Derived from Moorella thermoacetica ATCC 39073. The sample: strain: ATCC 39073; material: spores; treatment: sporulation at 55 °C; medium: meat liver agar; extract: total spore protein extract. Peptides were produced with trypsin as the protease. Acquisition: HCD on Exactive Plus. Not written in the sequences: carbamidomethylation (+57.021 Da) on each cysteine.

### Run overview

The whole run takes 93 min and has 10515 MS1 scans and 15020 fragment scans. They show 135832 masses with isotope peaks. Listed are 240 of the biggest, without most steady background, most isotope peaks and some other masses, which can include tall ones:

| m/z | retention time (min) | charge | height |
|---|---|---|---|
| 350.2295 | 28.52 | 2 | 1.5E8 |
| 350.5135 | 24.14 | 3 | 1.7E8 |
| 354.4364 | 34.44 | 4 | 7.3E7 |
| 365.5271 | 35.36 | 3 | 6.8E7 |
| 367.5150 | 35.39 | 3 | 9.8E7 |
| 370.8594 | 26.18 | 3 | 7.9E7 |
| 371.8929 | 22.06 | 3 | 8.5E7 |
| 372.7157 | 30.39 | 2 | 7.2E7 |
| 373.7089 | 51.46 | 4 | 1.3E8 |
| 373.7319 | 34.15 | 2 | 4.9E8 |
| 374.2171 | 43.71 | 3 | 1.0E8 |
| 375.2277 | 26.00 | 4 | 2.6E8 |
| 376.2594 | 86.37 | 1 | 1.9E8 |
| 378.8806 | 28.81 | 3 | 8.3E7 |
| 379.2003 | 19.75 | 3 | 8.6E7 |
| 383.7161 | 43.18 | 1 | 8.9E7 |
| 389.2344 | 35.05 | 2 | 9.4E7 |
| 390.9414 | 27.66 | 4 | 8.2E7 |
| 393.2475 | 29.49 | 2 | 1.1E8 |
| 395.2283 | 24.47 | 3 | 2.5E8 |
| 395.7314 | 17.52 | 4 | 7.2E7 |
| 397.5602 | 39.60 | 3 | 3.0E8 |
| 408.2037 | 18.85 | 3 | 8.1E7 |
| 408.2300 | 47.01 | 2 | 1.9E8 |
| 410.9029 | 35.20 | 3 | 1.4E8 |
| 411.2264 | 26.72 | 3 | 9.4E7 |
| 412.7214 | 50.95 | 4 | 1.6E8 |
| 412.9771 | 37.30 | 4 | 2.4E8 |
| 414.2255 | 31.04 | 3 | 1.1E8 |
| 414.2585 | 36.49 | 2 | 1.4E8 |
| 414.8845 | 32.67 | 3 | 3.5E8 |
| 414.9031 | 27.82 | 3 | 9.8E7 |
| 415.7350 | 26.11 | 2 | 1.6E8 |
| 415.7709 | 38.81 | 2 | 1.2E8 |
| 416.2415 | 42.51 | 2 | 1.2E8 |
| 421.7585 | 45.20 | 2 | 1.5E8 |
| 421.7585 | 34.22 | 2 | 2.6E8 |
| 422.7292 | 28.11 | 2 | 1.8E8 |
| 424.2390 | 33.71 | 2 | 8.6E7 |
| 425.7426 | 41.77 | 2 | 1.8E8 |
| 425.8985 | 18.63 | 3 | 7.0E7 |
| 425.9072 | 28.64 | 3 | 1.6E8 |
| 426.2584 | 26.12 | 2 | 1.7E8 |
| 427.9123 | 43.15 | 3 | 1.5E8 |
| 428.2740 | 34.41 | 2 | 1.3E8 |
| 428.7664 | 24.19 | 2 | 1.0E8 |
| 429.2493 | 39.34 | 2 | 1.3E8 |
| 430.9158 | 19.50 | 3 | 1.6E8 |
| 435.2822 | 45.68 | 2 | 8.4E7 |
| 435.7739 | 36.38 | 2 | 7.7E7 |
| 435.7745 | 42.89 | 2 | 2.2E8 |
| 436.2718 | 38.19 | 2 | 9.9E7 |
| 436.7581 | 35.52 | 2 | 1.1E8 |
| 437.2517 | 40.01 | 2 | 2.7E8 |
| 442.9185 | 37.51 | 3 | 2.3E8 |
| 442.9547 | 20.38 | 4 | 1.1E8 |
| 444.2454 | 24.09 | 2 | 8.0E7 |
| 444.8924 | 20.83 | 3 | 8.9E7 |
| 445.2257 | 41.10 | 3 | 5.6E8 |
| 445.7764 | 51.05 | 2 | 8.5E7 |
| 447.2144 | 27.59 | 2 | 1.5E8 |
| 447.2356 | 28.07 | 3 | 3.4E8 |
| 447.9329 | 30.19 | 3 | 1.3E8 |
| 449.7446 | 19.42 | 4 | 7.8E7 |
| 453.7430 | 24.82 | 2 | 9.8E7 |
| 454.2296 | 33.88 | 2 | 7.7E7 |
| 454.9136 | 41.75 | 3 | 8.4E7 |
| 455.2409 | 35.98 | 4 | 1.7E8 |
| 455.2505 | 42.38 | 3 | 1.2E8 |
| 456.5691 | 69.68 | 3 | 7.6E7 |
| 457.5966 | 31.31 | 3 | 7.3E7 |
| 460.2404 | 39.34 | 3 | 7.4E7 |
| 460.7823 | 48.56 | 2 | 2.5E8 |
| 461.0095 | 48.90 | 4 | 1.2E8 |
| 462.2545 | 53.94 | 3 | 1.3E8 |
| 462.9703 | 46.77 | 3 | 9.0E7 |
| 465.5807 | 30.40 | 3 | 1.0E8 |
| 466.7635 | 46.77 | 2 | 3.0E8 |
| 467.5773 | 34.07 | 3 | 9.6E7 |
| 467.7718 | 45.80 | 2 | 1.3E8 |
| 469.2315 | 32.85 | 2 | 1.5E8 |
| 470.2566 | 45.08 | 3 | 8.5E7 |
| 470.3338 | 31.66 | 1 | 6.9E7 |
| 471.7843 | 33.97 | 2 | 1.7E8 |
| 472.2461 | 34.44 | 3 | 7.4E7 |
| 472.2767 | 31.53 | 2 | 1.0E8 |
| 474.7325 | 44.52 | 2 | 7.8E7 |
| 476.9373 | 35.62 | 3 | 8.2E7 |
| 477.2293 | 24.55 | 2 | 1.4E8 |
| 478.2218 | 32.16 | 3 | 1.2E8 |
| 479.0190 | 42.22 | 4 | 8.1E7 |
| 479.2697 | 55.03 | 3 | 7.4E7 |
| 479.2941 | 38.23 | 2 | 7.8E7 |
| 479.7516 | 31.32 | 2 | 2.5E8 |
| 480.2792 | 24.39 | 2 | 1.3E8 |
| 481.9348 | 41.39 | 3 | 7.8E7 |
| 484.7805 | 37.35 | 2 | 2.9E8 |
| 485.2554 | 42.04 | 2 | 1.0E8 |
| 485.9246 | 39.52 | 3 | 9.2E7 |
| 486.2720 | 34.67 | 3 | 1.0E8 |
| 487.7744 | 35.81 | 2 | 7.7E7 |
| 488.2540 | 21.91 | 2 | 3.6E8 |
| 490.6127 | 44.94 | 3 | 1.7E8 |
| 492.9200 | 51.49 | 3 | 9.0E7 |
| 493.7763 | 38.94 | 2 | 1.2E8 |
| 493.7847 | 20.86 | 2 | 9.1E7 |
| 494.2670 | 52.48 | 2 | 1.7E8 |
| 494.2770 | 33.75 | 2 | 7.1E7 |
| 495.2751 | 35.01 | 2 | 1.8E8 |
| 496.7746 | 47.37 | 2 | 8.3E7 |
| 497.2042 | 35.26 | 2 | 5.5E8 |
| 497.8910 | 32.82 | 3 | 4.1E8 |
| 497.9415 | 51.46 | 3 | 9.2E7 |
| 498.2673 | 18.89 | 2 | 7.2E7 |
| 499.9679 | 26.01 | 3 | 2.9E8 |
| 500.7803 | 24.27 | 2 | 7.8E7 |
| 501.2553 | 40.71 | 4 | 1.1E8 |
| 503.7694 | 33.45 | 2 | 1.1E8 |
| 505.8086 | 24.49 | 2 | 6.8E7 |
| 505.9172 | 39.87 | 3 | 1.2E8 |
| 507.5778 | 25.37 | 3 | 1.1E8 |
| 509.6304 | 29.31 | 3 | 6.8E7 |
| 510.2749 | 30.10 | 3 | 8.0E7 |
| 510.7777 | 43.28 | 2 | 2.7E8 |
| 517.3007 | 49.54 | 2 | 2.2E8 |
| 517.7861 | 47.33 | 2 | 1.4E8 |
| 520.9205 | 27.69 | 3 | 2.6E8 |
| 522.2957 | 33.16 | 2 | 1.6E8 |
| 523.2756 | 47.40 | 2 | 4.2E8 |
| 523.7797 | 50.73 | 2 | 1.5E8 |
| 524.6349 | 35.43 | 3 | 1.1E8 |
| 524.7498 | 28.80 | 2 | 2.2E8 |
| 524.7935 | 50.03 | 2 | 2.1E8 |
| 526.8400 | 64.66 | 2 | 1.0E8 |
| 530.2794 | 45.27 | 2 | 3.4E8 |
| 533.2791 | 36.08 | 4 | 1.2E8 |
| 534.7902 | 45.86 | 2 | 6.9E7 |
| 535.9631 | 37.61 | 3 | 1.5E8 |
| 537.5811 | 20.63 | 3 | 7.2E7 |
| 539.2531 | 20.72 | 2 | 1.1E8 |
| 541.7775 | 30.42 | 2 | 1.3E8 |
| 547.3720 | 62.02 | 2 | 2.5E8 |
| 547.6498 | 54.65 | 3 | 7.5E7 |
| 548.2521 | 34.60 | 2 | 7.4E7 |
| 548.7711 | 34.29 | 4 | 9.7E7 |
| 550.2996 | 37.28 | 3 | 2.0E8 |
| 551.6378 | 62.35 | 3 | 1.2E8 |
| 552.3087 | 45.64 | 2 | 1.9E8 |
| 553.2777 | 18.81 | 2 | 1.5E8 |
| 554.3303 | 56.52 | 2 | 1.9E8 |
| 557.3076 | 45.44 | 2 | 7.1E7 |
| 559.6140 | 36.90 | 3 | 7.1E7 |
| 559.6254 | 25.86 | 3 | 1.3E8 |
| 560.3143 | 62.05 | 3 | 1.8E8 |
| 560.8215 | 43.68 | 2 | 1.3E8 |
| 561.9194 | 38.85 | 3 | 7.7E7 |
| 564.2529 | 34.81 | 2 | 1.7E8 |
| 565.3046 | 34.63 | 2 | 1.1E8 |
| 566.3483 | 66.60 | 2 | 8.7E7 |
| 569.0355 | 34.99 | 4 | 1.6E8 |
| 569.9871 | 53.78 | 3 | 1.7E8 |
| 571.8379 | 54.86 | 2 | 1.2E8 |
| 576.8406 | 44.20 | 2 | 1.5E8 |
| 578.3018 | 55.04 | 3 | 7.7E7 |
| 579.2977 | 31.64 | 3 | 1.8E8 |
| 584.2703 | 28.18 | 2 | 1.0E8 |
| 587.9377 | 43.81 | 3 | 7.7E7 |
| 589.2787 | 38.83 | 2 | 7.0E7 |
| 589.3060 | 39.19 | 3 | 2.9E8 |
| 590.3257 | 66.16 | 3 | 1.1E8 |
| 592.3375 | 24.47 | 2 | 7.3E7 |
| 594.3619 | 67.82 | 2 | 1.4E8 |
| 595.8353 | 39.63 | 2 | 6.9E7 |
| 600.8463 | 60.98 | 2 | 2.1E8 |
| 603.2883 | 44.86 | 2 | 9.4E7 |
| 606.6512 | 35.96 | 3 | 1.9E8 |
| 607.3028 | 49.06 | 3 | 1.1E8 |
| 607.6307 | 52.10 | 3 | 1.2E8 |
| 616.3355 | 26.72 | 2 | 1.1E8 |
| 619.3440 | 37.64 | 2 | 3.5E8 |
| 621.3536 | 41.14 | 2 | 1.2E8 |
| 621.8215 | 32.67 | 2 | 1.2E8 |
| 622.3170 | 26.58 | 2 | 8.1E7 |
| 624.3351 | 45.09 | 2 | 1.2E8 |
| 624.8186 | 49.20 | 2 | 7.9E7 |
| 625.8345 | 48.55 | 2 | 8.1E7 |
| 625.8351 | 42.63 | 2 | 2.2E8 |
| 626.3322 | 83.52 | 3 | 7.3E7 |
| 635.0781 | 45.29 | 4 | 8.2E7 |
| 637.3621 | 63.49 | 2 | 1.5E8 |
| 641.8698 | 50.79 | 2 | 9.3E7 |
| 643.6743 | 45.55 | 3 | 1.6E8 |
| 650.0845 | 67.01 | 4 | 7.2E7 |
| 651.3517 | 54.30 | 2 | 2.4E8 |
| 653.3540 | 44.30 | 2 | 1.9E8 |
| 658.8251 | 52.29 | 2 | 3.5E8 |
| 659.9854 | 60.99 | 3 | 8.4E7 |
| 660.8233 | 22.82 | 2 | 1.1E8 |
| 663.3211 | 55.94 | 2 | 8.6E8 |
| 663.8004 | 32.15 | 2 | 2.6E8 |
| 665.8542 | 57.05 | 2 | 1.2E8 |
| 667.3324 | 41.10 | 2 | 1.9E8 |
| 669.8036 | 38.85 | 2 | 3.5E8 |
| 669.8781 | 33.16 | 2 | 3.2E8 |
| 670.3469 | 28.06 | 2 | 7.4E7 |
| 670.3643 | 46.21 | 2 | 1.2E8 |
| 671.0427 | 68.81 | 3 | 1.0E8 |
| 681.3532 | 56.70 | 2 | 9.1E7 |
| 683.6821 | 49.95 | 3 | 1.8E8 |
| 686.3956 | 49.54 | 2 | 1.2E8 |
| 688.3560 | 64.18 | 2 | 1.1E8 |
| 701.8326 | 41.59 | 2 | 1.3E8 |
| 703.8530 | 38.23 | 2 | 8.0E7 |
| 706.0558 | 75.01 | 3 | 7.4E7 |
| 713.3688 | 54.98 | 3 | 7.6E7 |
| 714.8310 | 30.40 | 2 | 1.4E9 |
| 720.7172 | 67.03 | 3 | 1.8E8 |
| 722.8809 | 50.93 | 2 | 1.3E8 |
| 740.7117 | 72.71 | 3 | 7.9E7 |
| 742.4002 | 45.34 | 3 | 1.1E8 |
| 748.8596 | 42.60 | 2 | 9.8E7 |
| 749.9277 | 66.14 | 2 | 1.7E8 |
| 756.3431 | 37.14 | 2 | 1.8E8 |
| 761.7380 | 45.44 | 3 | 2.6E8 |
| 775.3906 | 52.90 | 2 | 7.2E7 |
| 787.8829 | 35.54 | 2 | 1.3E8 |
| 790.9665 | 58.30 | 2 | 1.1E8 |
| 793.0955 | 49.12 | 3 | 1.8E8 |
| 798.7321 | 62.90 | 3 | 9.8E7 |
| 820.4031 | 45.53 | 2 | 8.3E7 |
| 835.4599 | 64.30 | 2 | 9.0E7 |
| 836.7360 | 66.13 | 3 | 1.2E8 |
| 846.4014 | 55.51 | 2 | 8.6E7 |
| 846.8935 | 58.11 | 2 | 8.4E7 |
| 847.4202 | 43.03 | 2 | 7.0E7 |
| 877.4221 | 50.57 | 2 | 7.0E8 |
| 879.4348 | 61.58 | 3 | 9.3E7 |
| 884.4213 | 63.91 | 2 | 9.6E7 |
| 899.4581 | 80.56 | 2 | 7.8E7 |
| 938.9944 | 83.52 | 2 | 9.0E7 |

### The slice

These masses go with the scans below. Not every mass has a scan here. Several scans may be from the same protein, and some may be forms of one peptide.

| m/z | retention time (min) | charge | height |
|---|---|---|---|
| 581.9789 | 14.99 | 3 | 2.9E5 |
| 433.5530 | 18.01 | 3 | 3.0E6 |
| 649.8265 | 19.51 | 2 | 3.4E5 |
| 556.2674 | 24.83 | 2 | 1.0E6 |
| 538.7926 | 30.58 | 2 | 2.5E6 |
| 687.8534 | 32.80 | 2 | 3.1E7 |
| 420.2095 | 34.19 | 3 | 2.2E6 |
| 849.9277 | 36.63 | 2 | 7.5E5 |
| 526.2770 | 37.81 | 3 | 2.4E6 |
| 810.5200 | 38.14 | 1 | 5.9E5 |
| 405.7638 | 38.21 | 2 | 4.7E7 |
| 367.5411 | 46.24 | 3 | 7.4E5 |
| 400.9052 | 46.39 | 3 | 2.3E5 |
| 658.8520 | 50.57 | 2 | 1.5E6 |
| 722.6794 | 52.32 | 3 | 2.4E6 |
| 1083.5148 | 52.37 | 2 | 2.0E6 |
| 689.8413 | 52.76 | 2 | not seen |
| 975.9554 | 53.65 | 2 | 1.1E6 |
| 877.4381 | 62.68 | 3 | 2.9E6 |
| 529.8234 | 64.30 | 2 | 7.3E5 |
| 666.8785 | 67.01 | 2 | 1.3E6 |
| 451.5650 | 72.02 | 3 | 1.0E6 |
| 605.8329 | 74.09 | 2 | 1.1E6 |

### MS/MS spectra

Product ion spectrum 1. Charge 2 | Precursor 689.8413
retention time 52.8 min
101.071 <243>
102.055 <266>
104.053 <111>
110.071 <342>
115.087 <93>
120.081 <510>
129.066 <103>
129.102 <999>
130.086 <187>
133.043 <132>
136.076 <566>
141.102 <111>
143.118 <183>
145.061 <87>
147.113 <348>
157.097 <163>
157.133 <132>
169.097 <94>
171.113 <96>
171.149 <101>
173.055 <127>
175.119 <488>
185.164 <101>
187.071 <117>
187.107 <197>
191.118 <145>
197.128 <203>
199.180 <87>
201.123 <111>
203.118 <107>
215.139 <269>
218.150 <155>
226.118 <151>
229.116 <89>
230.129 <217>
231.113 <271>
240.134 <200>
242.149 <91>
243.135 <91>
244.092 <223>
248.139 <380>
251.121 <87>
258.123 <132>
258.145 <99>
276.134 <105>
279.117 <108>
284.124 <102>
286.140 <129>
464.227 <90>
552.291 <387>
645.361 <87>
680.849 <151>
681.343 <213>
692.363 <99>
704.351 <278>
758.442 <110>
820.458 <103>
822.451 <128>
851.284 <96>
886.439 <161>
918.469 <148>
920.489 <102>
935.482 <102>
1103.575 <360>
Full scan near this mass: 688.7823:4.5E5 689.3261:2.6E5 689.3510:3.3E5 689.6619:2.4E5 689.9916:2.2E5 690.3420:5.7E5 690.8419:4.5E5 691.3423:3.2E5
Sequence: AFNQCLEIIDR, probable, 90%
Interpreted peaks: 175.119: y1 | 645.361: y5 | 758.442: y6 | 918.469: y7 | 191.118: a2 | 680.849: p-H2O++ | 101.071: immonium Q | 102.055: immonium E | 120.081: immonium F | 133.043: immonium C(cam)

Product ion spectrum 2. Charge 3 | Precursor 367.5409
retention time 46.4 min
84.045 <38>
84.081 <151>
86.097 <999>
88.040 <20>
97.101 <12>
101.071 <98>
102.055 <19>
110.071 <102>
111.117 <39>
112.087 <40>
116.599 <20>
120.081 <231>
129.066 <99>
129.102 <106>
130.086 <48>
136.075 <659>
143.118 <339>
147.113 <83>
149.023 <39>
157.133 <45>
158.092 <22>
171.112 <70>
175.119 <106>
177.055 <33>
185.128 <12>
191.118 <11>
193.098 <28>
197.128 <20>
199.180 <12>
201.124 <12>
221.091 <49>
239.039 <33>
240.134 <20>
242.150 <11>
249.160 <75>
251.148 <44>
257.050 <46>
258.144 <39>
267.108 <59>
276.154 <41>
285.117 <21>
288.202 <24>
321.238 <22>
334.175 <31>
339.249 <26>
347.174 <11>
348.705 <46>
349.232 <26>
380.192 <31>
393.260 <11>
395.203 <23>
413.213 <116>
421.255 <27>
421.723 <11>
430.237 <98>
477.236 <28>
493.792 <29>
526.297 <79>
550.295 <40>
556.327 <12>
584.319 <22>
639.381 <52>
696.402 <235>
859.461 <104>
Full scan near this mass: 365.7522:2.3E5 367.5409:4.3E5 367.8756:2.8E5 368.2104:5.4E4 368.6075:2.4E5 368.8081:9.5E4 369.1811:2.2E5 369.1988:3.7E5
Sequence: AGLYGLLHEK, confident, 99%
Interpreted peaks: 147.113: y1 | 276.154: y2 | 413.213: y3 | 526.297: y4 | 639.381: y5 | 696.402: y6 | 348.705: y6++ | 859.461: y7 | 430.237: y7++ | 129.066: b2 | 242.150: b3 | 129.102: y1-H2O | 130.086: y1-NH3 | 258.144: y2-H2O | 395.203: y3-H2O | 421.723: y7-NH3++ | 101.071: a2 | 143.118: internal GL-CO | 171.112: internal GL | 193.098: internal YG-CO | 221.091: internal YG | 251.148: internal LH | 267.108: internal HE | 334.175: internal GLY | 380.192: internal LHE | 421.255: internal GLLH | 84.045: immonium E-H2O | 84.081: immonium K-NH3 | 86.097: immonium L/I | 102.055: immonium E | 110.071: immonium H | 136.075: immonium Y

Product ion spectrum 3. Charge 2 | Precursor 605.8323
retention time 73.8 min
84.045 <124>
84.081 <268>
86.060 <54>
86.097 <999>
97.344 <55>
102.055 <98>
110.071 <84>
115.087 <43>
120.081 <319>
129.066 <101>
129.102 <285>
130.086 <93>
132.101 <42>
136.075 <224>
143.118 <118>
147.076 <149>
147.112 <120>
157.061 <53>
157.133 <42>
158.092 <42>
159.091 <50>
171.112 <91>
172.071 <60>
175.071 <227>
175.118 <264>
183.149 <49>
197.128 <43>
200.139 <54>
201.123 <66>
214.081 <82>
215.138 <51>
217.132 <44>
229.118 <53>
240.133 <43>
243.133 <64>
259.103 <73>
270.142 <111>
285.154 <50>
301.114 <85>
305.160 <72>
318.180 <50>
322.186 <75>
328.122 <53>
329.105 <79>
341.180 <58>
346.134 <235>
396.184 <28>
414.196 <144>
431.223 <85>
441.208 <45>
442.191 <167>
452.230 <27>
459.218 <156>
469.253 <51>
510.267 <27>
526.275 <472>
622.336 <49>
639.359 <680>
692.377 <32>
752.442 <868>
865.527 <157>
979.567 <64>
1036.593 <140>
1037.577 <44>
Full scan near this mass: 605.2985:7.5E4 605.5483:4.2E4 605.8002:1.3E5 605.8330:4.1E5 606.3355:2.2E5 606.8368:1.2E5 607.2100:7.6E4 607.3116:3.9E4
Sequence: SSGNIILGFFR, confident, 99%
Interpreted peaks: 175.118: y1 | 322.186: y2 | 469.253: y3 | 526.275: y4 | 639.359: y5 | 752.442: y6 | 865.527: y7 | 979.567: y8 | 1036.593: y9 | 175.071: b2 | 346.134: b4 | 459.218: b5 | 158.092: y1-NH3 | 305.160: y2-NH3 | 452.230: y3-NH3 | 622.336: y5-NH3 | 157.061: b2-H2O | 214.081: b3-H2O | 328.122: b4-H2O | 329.105: b4-NH3 | 441.208: b5-H2O | 442.191: b5-NH3 | 147.076: a2 | 431.223: a5 | 143.118: internal LG-CO | 171.112: internal LG | 172.071: internal GN | 259.103: internal SGN | 285.154: internal GNI | 318.180: internal LGF | 86.097: immonium L/I | 120.081: immonium F

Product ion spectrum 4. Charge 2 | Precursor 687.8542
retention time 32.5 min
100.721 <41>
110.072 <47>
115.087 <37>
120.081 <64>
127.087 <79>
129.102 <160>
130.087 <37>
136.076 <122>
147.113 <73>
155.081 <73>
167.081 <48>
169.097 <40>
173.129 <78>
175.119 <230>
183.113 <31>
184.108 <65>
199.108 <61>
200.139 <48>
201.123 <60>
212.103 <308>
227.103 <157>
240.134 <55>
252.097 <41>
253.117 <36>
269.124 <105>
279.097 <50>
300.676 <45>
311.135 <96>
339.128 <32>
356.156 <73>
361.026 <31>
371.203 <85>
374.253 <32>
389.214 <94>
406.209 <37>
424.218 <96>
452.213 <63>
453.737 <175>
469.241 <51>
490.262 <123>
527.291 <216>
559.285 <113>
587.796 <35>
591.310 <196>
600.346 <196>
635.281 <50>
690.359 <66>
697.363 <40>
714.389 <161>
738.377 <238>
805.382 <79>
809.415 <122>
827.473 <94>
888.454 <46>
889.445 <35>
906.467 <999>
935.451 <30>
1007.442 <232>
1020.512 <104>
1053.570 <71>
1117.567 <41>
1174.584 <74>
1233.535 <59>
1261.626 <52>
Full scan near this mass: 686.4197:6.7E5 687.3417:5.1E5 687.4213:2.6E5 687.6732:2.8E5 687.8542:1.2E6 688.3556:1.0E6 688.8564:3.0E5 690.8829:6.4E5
Sequence: ISGPNPAFTTGGQK, confident, 99%
Interpreted peaks: 147.113: y1 | 389.214: y4 | 490.262: y5 | 591.310: y6 | 738.377: y7 | 809.415: y8 | 906.467: y9 | 453.737: y9++ | 1020.512: y10 | 1117.567: y11 | 559.285: y11++ | 1174.584: y12 | 587.796: y12++ | 1261.626: y13 | 201.123: b2 | 469.241: b5 | 129.102: y1-H2O | 130.087: y1-NH3 | 371.203: y4-H2O | 888.454: y9-H2O | 889.445: y9-NH3 | 183.113: b2-H2O | 240.134: b3-H2O | 452.213: b5-NH3 | 173.129: a2 | 127.087: internal GP-CO | 155.081: internal GP | 169.097: internal PA | 184.108: internal PN-CO | 212.103: internal PN | 269.124: internal GPN | 356.156: internal SGPN | 120.081: immonium F

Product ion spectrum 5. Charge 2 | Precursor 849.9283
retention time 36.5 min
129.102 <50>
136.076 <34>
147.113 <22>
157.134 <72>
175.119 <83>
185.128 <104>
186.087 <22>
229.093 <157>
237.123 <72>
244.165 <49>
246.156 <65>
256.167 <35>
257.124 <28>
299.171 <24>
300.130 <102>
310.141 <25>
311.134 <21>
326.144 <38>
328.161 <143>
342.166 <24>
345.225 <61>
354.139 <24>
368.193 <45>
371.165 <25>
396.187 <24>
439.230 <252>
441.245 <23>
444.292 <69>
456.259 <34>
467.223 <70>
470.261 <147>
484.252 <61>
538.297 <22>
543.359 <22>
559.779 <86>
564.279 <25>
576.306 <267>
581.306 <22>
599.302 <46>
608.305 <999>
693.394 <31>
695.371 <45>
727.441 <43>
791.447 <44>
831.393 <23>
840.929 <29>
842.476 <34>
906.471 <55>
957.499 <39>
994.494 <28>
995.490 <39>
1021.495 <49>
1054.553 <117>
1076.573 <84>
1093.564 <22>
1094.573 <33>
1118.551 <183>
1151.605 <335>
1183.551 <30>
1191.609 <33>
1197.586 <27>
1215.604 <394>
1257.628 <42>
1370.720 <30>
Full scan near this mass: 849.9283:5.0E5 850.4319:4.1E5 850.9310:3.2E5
Sequence: ALAGGNPPDDM[Oxidation]TVVVAR, confident, 99%
Interpreted peaks: 175.119: y1 | 246.156: y2 | 345.225: y3 | 444.292: y4 | 543.359: y5 | 791.447: y7 | 906.471: y8 | 1021.495: y9 | 1118.551: y10 | 559.779: y10++ | 1215.604: y11 | 608.305: y11++ | 185.128: b2 | 256.167: b3 | 484.252: b6 | 581.306: b7 | 727.441: y7-CH4SO | 842.476: y8-CH4SO | 957.499: y9-CH4SO | 1054.553: y10-CH4SO | 1151.605: y11-CH4SO | 1197.586: y11-H2O | 576.306: y11-CH4SO++ | 599.302: y11-H2O++ | 467.223: b6-NH3 | 564.279: b7-NH3 | 157.134: a2 | 456.259: a6 | 840.929: p-H2O++ | 186.087: internal AGG | 229.093: internal GGN | 299.171: internal LAGG | 300.130: internal AGGN | 310.141: internal PPD | 326.144: internal GGNP

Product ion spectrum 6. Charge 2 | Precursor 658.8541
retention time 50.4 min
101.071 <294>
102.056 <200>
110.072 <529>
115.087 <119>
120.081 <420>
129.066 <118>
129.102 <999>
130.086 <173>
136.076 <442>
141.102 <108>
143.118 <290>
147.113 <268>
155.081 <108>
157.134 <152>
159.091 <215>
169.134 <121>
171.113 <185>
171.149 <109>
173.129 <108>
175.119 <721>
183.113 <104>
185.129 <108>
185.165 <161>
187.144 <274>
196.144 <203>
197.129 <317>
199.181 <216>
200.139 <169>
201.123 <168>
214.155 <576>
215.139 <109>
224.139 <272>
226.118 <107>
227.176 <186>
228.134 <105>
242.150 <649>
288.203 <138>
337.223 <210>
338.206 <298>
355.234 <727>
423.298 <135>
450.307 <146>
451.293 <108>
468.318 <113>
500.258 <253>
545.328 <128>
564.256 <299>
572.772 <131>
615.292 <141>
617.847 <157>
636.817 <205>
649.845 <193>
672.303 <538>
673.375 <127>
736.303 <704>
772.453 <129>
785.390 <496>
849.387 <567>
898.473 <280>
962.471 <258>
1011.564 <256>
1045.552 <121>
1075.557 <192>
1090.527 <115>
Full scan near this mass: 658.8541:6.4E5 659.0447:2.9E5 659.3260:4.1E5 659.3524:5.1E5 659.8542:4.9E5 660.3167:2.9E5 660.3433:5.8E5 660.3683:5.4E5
Sequence: QLLILGDGM[Oxidation]GAGR, confident, 99%
Interpreted peaks: 175.119: y1 | 564.256: y6 | 736.303: y8 | 849.387: y9 | 962.471: y10 | 1075.557: y11 | 242.150: b2 | 355.234: b3 | 468.318: b4 | 500.258: y6-CH4SO | 672.303: y8-CH4SO | 785.390: y9-CH4SO | 898.473: y10-CH4SO | 1011.564: y11-CH4SO | 224.139: b2-H2O | 337.223: b3-H2O | 338.206: b3-NH3 | 450.307: b4-H2O | 451.293: b4-NH3 | 101.071: a1 | 214.155: a2 | 649.845: p-H2O++

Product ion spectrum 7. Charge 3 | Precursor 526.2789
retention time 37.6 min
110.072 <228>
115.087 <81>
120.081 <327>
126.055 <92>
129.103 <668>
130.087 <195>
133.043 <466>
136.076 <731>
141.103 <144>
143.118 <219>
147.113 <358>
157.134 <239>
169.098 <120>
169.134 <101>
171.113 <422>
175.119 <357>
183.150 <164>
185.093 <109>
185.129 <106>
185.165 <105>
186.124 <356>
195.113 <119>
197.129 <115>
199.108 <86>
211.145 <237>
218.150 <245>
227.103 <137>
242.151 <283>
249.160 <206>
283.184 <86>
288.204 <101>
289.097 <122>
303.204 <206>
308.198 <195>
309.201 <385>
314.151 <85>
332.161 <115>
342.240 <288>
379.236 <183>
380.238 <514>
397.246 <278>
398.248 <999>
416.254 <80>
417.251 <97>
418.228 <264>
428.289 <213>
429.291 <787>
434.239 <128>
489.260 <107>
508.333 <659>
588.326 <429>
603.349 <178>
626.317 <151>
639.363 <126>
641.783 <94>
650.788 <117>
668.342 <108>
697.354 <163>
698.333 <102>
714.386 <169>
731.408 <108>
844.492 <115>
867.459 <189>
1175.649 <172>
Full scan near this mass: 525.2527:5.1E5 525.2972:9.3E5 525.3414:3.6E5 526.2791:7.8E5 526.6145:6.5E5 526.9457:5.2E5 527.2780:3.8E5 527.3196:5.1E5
Sequence: LGACPSFIQGKDGVK, confident, 99%
Interpreted peaks: 147.113: y1 | 303.204: y3 | 418.228: y4 | 603.349: y6 | 731.408: y7 | 844.492: y8 | 1175.649: y11 | 588.326: y11++ | 668.342: y12++ | 171.113: b2 | 242.151: b3 | 129.103: y1-H2O | 130.087: y1-NH3 | 714.386: y7-NH3 | 143.118: a2 | 289.097: internal GAC | 314.151: internal PSF-H2O | 332.161: internal PSF | 120.081: immonium F | 133.043: immonium C(cam)

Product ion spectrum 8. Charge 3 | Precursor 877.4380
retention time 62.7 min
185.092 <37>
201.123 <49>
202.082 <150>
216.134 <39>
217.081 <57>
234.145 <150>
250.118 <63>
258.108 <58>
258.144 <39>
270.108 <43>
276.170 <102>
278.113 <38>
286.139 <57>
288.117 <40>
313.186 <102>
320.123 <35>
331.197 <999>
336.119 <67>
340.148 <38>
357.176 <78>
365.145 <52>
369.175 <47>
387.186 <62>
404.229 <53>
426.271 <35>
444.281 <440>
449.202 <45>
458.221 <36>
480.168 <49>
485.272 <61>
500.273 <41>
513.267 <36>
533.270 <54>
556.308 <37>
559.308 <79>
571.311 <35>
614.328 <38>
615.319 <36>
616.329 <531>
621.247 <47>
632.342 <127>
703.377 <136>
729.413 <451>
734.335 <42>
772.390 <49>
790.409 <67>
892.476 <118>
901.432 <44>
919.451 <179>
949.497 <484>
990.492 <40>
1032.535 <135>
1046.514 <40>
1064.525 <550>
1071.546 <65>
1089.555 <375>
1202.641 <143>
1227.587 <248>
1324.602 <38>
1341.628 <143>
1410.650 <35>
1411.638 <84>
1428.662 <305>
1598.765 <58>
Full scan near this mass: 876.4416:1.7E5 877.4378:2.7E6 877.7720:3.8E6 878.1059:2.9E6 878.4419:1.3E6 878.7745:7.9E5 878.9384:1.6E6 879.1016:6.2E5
Sequence: FKQEVASELGISNYDGYLGDLPSK, confident, 99%
Interpreted peaks: 234.145: y2 | 331.197: y3 | 444.281: y4 | 559.308: y5 | 616.329: y6 | 729.413: y7 | 892.476: y8 | 949.497: y9 | 1064.525: y10 | 1227.587: y11 | 1341.628: y12 | 1428.662: y13 | 1598.765: y15 | 276.170: b2 | 404.229: b3 | 533.270: b4 | 632.342: b5 | 703.377: b6 | 790.409: b7 | 919.451: b8 | 1032.535: b9 | 1089.555: b10 | 1202.641: b11 | 216.134: y2-H2O | 313.186: y3-H2O | 426.271: y4-H2O | 1046.514: y10-H2O | 1324.602: y12-NH3 | 1410.650: y13-H2O | 1411.638: y13-NH3 | 614.328: b5-H2O | 901.432: b8-H2O | 1071.546: b10-H2O | 185.092: internal PS | 201.123: internal IS | 202.082: internal SN | 217.081: internal SE | 250.118: internal NY-CO | 258.108: internal QE | 258.144: internal VAS | 270.108: internal ASE-H2O | 278.113: internal NY | 286.139: internal LGD | 288.117: internal ASE | 336.119: internal YDG | 357.176: internal QEV | 365.145: internal SNY | 387.186: internal EVAS | 449.202: internal DGYL | 485.272: internal KQEV

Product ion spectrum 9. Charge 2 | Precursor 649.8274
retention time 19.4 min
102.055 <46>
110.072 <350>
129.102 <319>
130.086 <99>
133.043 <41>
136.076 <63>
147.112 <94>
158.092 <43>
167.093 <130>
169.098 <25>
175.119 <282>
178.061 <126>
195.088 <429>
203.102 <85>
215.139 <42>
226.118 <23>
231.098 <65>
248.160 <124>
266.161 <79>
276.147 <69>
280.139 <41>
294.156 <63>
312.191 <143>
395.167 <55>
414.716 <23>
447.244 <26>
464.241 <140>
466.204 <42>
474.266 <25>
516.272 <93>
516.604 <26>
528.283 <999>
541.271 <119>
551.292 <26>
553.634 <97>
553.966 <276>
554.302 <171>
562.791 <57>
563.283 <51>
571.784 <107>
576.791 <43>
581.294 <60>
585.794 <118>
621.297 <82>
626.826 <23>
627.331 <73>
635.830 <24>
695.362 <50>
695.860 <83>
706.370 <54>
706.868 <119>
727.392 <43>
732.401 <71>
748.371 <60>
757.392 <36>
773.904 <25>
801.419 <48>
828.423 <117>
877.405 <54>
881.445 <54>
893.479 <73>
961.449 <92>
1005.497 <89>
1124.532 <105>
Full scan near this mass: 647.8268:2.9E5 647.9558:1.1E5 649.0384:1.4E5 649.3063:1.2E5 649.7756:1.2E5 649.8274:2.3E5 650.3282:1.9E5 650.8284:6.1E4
Sequence: AGDARPQEIADR, probable, 90%
Interpreted peaks: 175.119: y1 | 474.266: y4 | 828.423: y7 | 414.716: y7++ | 528.283: y9++ | 585.794: y10++ | 1124.532: b11 | 158.092: y1-NH3 | 576.791: y10-H2O++ | 102.055: immonium E

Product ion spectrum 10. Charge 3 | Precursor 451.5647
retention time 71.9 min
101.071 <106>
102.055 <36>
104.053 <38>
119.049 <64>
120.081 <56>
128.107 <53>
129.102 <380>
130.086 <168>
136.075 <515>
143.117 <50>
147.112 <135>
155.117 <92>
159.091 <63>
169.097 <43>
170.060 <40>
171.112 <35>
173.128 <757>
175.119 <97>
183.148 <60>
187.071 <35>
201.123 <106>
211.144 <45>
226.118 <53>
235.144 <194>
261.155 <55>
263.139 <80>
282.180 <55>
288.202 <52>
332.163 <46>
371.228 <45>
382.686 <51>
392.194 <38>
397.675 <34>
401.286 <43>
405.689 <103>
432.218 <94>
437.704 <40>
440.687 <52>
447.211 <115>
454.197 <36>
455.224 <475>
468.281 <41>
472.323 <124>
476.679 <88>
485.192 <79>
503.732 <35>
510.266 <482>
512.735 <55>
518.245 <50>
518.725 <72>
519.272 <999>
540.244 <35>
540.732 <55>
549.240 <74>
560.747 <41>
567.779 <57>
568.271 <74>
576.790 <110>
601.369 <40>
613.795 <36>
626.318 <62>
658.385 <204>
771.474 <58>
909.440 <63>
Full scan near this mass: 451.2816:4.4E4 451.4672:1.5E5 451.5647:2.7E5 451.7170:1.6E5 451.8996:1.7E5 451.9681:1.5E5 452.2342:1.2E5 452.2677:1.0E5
Sequence: none found
Part of the spectrum fits: LSVAPLLGEAIIR, charge 3, m/z 451.28; its peaks: 175.119: y1 | 201.123: b2 | 288.202: y2 | 371.228: b4 | 401.286: y3 | 468.281: b5 | 472.323: y4 | 601.369: y5 | 658.385: y6 | 771.474: y7

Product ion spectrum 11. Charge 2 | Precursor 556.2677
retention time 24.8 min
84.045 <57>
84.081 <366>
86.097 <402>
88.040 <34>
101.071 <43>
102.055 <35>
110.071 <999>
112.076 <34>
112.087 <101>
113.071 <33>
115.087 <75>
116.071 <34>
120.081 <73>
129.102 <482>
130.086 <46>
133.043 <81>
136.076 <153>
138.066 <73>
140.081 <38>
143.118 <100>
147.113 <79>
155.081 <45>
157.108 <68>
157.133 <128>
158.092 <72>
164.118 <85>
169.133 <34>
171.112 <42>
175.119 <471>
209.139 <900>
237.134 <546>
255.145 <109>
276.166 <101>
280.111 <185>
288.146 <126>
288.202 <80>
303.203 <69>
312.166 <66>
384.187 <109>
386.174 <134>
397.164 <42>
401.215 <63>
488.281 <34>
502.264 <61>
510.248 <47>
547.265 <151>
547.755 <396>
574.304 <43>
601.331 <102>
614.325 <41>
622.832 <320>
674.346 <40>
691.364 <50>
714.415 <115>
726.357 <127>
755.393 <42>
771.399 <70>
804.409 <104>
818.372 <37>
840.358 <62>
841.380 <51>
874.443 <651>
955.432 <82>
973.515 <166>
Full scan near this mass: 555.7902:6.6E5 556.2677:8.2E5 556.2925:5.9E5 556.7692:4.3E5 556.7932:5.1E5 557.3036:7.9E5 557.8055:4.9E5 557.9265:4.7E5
Sequence: RNDFYSGPR, confident, 99%
Interpreted peaks: 175.119: y1 | 726.357: y6 | 841.380: y7 | 955.432: y8 | 386.174: b3 | 840.358: b7 | 157.108: y1-H2O | 158.092: y1-NH3 | 255.145: y2-NH3 | 312.166: y3-NH3 | 547.265: p-H2O++ | 547.755: p-NH3++ | 88.040: immonium D | 112.087: immonium R-NH3 | 120.081: immonium F | 136.076: immonium Y

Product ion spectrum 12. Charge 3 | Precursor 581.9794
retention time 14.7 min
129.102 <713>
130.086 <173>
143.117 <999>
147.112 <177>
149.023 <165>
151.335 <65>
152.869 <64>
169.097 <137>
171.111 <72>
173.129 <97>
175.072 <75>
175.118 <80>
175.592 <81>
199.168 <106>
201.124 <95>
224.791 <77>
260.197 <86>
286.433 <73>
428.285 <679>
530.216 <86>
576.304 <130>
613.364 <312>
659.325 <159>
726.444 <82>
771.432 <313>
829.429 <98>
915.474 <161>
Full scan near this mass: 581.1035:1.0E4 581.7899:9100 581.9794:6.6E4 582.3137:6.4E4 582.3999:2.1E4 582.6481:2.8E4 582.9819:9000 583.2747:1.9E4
Sequence: GIKKEN[Deamidated]SAGSGTGQPALK, probable, 90%
Interpreted peaks: 147.112: y1 | 260.197: y2 | 428.285: y4 | 613.364: y6 | 771.432: y8 | 915.474: y10 | 659.325: y14++ | 171.111: b2 | 829.429: b8 | 129.102: y1-H2O | 130.086: y1-NH3 | 143.117: a2 | 576.304: p-NH3+++ | 169.097: internal PA

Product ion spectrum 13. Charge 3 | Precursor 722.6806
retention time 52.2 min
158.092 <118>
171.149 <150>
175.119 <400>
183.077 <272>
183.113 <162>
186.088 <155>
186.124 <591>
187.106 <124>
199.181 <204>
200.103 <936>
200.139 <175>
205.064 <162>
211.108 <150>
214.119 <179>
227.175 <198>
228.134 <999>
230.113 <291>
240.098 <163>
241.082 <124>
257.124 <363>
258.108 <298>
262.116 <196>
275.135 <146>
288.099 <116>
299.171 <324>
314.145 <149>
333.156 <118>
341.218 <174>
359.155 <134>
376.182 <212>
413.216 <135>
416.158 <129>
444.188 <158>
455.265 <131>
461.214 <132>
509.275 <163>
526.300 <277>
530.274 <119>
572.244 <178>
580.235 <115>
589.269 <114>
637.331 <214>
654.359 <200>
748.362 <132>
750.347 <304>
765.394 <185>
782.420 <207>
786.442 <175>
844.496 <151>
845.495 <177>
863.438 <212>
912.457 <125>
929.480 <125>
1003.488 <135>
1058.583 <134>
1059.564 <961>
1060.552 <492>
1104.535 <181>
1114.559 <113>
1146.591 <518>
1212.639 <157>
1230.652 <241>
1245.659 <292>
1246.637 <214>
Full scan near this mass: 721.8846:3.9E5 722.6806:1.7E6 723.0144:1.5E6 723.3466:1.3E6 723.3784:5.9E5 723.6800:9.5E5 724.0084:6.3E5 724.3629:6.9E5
Sequence: LNLNAQQFNAQSSGLGM[Oxidation]TQQ, confident, 99%
Interpreted peaks: 275.135: y2 | 376.182: y3 | 580.235: y5 | 750.347: y7 | 228.134: b2 | 341.218: b3 | 455.265: b4 | 526.300: b5 | 654.359: b6 | 782.420: b7 | 929.480: b8 | 1114.559: b10 | 257.124: y2-H2O | 258.108: y2-NH3 | 359.155: y3-NH3 | 211.108: b2-NH3 | 509.275: b5-NH3 | 637.331: b6-NH3 | 765.394: b7-NH3 | 912.457: b8-NH3 | 200.139: a2 | 314.145: internal NAQ | 333.156: internal FNA | 413.216: internal NLNA | 461.214: internal QFNA
Probably co-isolated: AQVSPVLNFENAR, charge 2, m/z 722.88; its peaks: 175.119: y1 | 200.103: b2 | 299.171: b3 | 863.438: y7 | 1059.564: y9 | 1146.591: y10 | 1245.659: y11

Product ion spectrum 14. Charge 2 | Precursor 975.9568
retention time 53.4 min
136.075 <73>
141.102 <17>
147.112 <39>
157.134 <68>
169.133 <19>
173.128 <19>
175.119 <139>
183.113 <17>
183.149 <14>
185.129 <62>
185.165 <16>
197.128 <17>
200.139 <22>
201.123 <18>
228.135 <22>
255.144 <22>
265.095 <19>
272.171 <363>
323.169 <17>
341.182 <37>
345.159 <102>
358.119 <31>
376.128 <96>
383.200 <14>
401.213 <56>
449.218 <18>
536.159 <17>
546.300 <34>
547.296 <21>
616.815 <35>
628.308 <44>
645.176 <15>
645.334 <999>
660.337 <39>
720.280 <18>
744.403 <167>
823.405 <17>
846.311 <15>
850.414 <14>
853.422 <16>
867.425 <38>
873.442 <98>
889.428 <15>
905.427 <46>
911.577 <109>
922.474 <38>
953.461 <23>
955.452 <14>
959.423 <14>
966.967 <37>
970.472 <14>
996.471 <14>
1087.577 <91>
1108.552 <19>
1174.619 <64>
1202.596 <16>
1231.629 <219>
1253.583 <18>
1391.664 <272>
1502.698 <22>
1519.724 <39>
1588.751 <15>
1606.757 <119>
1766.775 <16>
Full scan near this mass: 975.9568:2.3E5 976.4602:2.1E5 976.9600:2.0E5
Sequence: AICSQCGSLTEVPFEPR, confident, 99%
Interpreted peaks: 175.119: y1 | 272.171: y2 | 401.213: y3 | 645.334: y5 | 744.403: y6 | 873.442: y7 | 1087.577: y9 | 1174.619: y10 | 1231.629: y11 | 1391.664: y12 | 1519.724: y13 | 1606.757: y14 | 1766.775: y15 | 185.129: b2 | 345.159: b3 | 720.280: b6 | 255.144: y2-NH3 | 383.200: y3-H2O | 628.308: y5-NH3 | 1502.698: y13-NH3 | 1588.751: y14-H2O | 157.134: a2 | 169.133: internal VP-CO | 173.128: internal SL-CO | 183.113: internal SL-H2O | 197.128: internal VP | 201.123: internal SL | 358.119: internal CSQ-H2O | 376.128: internal CSQ | 536.159: internal CSQC

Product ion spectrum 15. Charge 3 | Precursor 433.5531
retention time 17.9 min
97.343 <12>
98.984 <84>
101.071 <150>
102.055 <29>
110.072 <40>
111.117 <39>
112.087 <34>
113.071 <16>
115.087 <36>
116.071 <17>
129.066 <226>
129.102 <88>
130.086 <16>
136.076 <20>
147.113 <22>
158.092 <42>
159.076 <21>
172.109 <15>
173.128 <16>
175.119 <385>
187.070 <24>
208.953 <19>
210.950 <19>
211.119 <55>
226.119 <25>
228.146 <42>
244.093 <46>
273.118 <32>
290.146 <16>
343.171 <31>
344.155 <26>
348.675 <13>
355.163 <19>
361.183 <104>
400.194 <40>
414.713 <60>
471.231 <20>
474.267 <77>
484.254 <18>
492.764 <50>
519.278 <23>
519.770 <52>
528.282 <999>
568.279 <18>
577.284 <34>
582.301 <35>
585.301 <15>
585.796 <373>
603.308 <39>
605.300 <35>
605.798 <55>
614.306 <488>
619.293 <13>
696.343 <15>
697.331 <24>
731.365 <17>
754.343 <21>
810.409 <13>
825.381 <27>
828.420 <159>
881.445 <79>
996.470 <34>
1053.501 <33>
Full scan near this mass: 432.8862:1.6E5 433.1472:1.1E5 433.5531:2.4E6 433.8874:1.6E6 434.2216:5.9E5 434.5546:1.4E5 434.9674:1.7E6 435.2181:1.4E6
Same neutral mass as scan 9, at another charge. Recurring here: scan 9's y1, y4, y7, y7++, y9++ and y10++.
Sequence: AGDARPQEIADR, confident, 99%
Interpreted peaks: 175.119: y1 | 290.146: y2 | 361.183: y3 | 474.267: y4 | 603.308: y5 | 731.365: y6 | 828.420: y7 | 414.713: y7++ | 492.764: y8++ | 528.282: y9++ | 585.796: y10++ | 614.306: y11++ | 129.066: b2 | 244.093: b3 | 471.231: b5 | 568.279: b6 | 696.343: b7 | 348.675: b7++ | 825.381: b8 | 158.092: y1-NH3 | 273.118: y2-NH3 | 343.171: y3-H2O | 344.155: y3-NH3 | 585.301: y5-H2O | 810.409: y7-H2O | 484.254: y8-NH3++ | 519.278: y9-H2O++ | 519.770: y9-NH3++ | 577.284: y10-NH3++ | 605.300: y11-H2O++ | 605.798: y11-NH3++ | 101.071: a2 | 159.076: internal DA-CO | 187.070: internal DA | 226.119: internal PQ | 228.146: internal AR | 355.163: internal PQE | 400.194: internal GDAR | 102.055: immonium E | 112.087: immonium R-NH3

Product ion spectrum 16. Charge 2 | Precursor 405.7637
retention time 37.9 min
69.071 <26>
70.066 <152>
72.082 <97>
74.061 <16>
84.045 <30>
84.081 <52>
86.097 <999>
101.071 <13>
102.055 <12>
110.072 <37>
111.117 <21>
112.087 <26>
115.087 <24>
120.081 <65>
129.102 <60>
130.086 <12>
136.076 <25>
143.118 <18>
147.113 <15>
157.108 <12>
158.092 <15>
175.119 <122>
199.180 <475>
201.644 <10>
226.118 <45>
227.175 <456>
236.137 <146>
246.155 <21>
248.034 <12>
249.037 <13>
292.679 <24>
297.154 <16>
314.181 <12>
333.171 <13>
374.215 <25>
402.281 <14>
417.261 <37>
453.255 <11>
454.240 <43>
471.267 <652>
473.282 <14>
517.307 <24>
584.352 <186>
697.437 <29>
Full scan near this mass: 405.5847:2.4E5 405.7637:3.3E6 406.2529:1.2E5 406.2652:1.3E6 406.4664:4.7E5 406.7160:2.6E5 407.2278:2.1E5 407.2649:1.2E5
Sequence: LLIPQAR, confident, 99%
Interpreted peaks: 175.119: y1 | 246.155: y2 | 374.215: y3 | 471.267: y4 | 236.137: y4++ | 584.352: y5 | 292.679: y5++ | 697.437: y6 | 227.175: b2 | 157.108: y1-H2O | 158.092: y1-NH3 | 453.255: y4-H2O | 454.240: y4-NH3 | 199.180: a2 | 226.118: internal PQ | 297.154: internal PQA | 70.066: immonium P | 84.045: immonium Q-NH3 | 86.097: immonium L/I | 101.071: immonium Q | 112.087: immonium R-NH3

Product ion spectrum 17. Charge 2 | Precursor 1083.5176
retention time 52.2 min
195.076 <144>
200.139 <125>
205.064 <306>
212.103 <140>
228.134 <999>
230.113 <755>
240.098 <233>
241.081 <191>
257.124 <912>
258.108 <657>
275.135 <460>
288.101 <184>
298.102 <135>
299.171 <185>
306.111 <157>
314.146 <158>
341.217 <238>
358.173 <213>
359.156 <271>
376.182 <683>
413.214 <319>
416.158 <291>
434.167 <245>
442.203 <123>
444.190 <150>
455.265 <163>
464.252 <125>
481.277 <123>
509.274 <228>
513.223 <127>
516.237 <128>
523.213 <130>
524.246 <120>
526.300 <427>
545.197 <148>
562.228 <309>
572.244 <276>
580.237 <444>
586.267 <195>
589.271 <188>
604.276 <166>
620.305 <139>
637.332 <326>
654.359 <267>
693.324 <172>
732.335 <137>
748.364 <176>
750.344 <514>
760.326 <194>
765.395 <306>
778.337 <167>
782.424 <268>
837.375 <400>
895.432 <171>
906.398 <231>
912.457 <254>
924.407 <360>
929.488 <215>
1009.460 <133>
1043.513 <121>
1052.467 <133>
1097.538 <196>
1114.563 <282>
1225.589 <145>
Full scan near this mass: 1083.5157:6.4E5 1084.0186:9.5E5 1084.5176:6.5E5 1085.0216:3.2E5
Same neutral mass as scan 13, in a different charge state and at about the same time. Shared peaks include scan 13's b6, b7, b8, b10, y2, y3, y5 and y7.
Sequence: LNLNAQQFNAQSSGLGM[Oxidation]TQQ, confident, 99%
Interpreted peaks: 275.135: y2 | 376.182: y3 | 523.213: y4 | 580.237: y5 | 693.324: y6 | 750.344: y7 | 837.375: y8 | 924.407: y9 | 1052.467: y10 | 228.134: b2 | 341.217: b3 | 455.265: b4 | 526.300: b5 | 654.359: b6 | 782.424: b7 | 929.488: b8 | 1043.513: b9 | 1114.563: b10 | 257.124: y2-H2O | 258.108: y2-NH3 | 358.173: y3-H2O | 359.156: y3-NH3 | 516.237: y5-CH4SO | 562.228: y5-H2O | 732.335: y7-H2O | 906.398: y9-H2O | 509.274: b5-NH3 | 637.332: b6-NH3 | 765.395: b7-NH3 | 912.457: b8-NH3 | 1097.538: b10-NH3 | 1225.589: b11-NH3 | 200.139: a2 | 205.064: internal GM[Oxidation] | 212.103: internal TQ-H2O | 230.113: internal TQ | 288.101: internal GM[Oxidation]T-H2O | 299.171: internal LNA | 306.111: internal GM[Oxidation]T | 314.146: internal NAQ | 413.214: internal NLNA | 434.167: internal GM[Oxidation]TQ | 442.203: internal NAQQ

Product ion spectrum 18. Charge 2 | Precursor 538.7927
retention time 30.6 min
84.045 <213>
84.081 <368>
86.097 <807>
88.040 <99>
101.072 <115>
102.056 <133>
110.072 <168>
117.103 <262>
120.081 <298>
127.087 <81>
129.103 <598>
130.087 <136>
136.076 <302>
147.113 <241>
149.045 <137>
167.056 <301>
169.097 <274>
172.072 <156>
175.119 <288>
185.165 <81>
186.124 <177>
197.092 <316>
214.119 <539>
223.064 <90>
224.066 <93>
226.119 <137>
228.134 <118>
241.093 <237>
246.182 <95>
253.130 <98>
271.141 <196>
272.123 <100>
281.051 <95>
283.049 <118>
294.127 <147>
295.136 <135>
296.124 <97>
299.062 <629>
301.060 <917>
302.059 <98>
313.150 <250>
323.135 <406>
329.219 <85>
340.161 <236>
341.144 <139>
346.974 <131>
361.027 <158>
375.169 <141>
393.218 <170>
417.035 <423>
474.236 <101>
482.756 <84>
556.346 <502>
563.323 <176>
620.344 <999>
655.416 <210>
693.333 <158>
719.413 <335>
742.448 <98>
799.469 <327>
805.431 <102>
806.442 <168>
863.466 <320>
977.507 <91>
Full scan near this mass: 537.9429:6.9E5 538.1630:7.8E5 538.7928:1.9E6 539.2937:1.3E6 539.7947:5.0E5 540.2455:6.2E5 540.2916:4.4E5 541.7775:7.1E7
Sequence: VNGSVGGLM[Oxidation]VK, confident, 99%
Interpreted peaks: 147.113: y1 | 246.182: y2 | 393.218: y3 | 563.323: y5 | 620.344: y6 | 719.413: y7 | 806.442: y8 | 863.466: y9 | 977.507: y10 | 214.119: b2 | 271.141: b3 | 129.103: y1-H2O | 130.087: y1-NH3 | 329.219: y3-CH4SO | 556.346: y6-CH4SO | 655.416: y7-CH4SO | 742.448: y8-CH4SO | 799.469: y9-CH4SO | 197.092: b2-NH3 | 253.130: b3-H2O | 340.161: b4-H2O | 341.144: b4-NH3 | 186.124: a2 | 228.134: internal GGL | 375.169: internal GGLM[Oxidation] | 84.081: immonium K-NH3 | 86.097: immonium L/I

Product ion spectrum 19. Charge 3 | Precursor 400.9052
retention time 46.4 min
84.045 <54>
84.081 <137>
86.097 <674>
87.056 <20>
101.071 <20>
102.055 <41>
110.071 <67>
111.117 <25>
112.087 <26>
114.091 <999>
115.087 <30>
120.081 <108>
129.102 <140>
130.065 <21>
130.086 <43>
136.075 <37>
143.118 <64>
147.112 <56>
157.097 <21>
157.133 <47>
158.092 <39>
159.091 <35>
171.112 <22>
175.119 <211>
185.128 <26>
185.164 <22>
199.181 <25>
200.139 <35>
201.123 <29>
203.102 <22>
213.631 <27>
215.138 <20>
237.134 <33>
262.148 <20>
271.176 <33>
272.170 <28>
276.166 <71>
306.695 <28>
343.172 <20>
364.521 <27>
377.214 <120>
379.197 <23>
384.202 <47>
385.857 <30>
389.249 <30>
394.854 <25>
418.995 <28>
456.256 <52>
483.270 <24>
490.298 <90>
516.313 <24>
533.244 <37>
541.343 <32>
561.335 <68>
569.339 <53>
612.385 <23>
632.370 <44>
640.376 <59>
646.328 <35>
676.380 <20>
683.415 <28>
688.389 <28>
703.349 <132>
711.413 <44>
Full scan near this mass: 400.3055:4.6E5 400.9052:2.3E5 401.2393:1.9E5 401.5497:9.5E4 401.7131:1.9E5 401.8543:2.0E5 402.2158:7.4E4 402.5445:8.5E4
Sequence: GRELLAALTTR, confident, 99%
Interpreted peaks: 175.119: y1 | 276.166: y2 | 377.214: y3 | 490.298: y4 | 561.335: y5 | 632.370: y6 | 343.172: b3 | 456.256: b4 | 569.339: b5 | 640.376: b6 | 711.413: b7 | 158.092: y1-NH3 | 541.343: a5 | 612.385: a6 | 683.415: a7 | 84.045: immonium E-H2O | 86.097: immonium L/I | 102.055: immonium E | 112.087: immonium R-NH3

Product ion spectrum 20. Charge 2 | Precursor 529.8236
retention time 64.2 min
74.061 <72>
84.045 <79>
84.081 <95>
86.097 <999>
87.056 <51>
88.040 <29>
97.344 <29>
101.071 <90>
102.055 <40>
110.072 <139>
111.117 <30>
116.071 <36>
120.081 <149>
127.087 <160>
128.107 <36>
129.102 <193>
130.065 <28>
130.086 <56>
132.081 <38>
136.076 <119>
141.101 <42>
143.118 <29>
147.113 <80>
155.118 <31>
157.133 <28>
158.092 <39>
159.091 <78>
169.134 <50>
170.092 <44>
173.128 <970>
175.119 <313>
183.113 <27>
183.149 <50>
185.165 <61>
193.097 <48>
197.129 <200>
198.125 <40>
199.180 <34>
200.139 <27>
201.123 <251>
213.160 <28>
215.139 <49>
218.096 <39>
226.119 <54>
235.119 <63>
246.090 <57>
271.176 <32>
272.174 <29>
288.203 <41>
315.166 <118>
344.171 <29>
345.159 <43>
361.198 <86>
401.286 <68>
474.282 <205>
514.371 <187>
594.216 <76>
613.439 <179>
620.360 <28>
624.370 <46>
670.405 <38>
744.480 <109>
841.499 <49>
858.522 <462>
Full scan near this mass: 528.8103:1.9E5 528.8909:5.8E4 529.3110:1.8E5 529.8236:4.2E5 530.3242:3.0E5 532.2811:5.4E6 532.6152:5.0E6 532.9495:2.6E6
Sequence: TVNMVLLLR, confident, 99%
Interpreted peaks: 175.119: y1 | 288.203: y2 | 401.286: y3 | 514.371: y4 | 613.439: y5 | 744.480: y6 | 858.522: y7 | 201.123: b2 | 315.166: b3 | 158.092: y1-NH3 | 271.176: y2-NH3 | 841.499: y7-NH3 | 183.113: b2-H2O | 74.061: a1 | 173.128: a2 | 185.165: internal VL-CO | 213.160: internal VL | 218.096: internal NM-CO | 246.090: internal NM | 345.159: internal VNM | 86.097: immonium L/I | 87.056: immonium N

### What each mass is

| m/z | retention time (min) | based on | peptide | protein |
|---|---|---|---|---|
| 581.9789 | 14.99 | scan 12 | GIKKEN[Deamidated]SAGSGTGQPALK | Serine phosphatase (Q2RM97) |
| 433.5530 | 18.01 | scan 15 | AGDARPQEIADR | Serine phosphatase (Q2RM97) |
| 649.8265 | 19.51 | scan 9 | AGDARPQEIADR | Serine phosphatase (Q2RM97) |
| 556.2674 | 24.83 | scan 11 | RNDFYSGPR | Uncharacterized protein (Q2RLI6) |
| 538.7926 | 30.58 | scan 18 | VNGSVGGLM[Oxidation]VK | Small acid-soluble spore protein, alpha/beta type (Q2RJZ7) |
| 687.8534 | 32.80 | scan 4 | ISGPNPAFTTGGQK | Small acid-soluble spore protein, alpha/beta type (Q2RJZ7) |
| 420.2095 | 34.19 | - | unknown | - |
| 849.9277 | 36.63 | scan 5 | ALAGGNPPDDM[Oxidation]TVVVAR | Serine phosphatase (Q2RM97) |
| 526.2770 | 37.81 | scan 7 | LGACPSFIQGKDGVK | Serine phosphatase (Q2RM97) |
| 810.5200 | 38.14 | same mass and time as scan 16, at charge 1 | LLIPQAR | Small acid-soluble spore protein, alpha/beta type (Q2RJZ7) |
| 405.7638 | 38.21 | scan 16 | LLIPQAR | Small acid-soluble spore protein, alpha/beta type (Q2RJZ7) |
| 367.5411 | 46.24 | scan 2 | AGLYGLLHEK | 2-hydroxyglutaryl-CoA dehydratase, D-component (Q2RJC5) |
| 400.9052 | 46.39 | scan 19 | GRELLAALTTR | Serine phosphatase (Q2RM97) |
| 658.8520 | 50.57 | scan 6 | QLLILGDGM[Oxidation]GAGR | Serine phosphatase (Q2RM97) |
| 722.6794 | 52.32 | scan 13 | LNLNAQQFNAQSSGLGM[Oxidation]TQQ | Small acid-soluble spore protein, alpha/beta type (Q2RJZ7) |
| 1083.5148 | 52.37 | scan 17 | LNLNAQQFNAQSSGLGM[Oxidation]TQQ | Small acid-soluble spore protein, alpha/beta type (Q2RJZ7) |
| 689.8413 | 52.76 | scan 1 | AFNQCLEIIDR | 2-hydroxyglutaryl-CoA dehydratase, D-component (Q2RJC5) |
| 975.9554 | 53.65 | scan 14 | AICSQCGSLTEVPFEPR | Uncharacterized protein (Q2RLI6) |
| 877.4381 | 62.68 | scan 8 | FKQEVASELGISNYDGYLGDLPSK | Small acid-soluble spore protein, alpha/beta type (Q2RJZ7) |
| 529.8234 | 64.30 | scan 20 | TVNMVLLLR | Serine phosphatase (Q2RM97) |
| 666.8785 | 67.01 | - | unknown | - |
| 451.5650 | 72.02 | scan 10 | unknown | - |
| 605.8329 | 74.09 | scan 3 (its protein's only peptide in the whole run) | SSGNIILGFFR | Uncharacterized protein (Q2RL50) (rests on one peptide) |

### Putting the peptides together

- Scans 1 and 2: 2 peptides of 2-hydroxyglutaryl-CoA dehydratase, D-component (Moth_1150, Q2RJC5). These scans cover residues 82-91 and 170-180 of its 370 residues.
- Scans 4, 8, 13, 16, 17 and 18: 5 peptides of Small acid-soluble spore protein, alpha/beta type (Moth_0925, Q2RJZ7). These scans cover residues 10-16, 22-56 and 91-124 of its 124 residues.
- Scans 5, 6, 7, 9, 12, 15, 19 and 20: 7 peptides of Serine phosphatase (Moth_0103, Q2RM97). These scans cover residues 403-413, 445-462, 492-504, 533-541, 567-581, 639-650 and 657-673 of its 680 residues.
- Scans 11 and 14: 2 peptides of Uncharacterized protein (Moth_0369, Q2RLI6). These scans cover residues 57-65 and 70-86 of its 106 residues.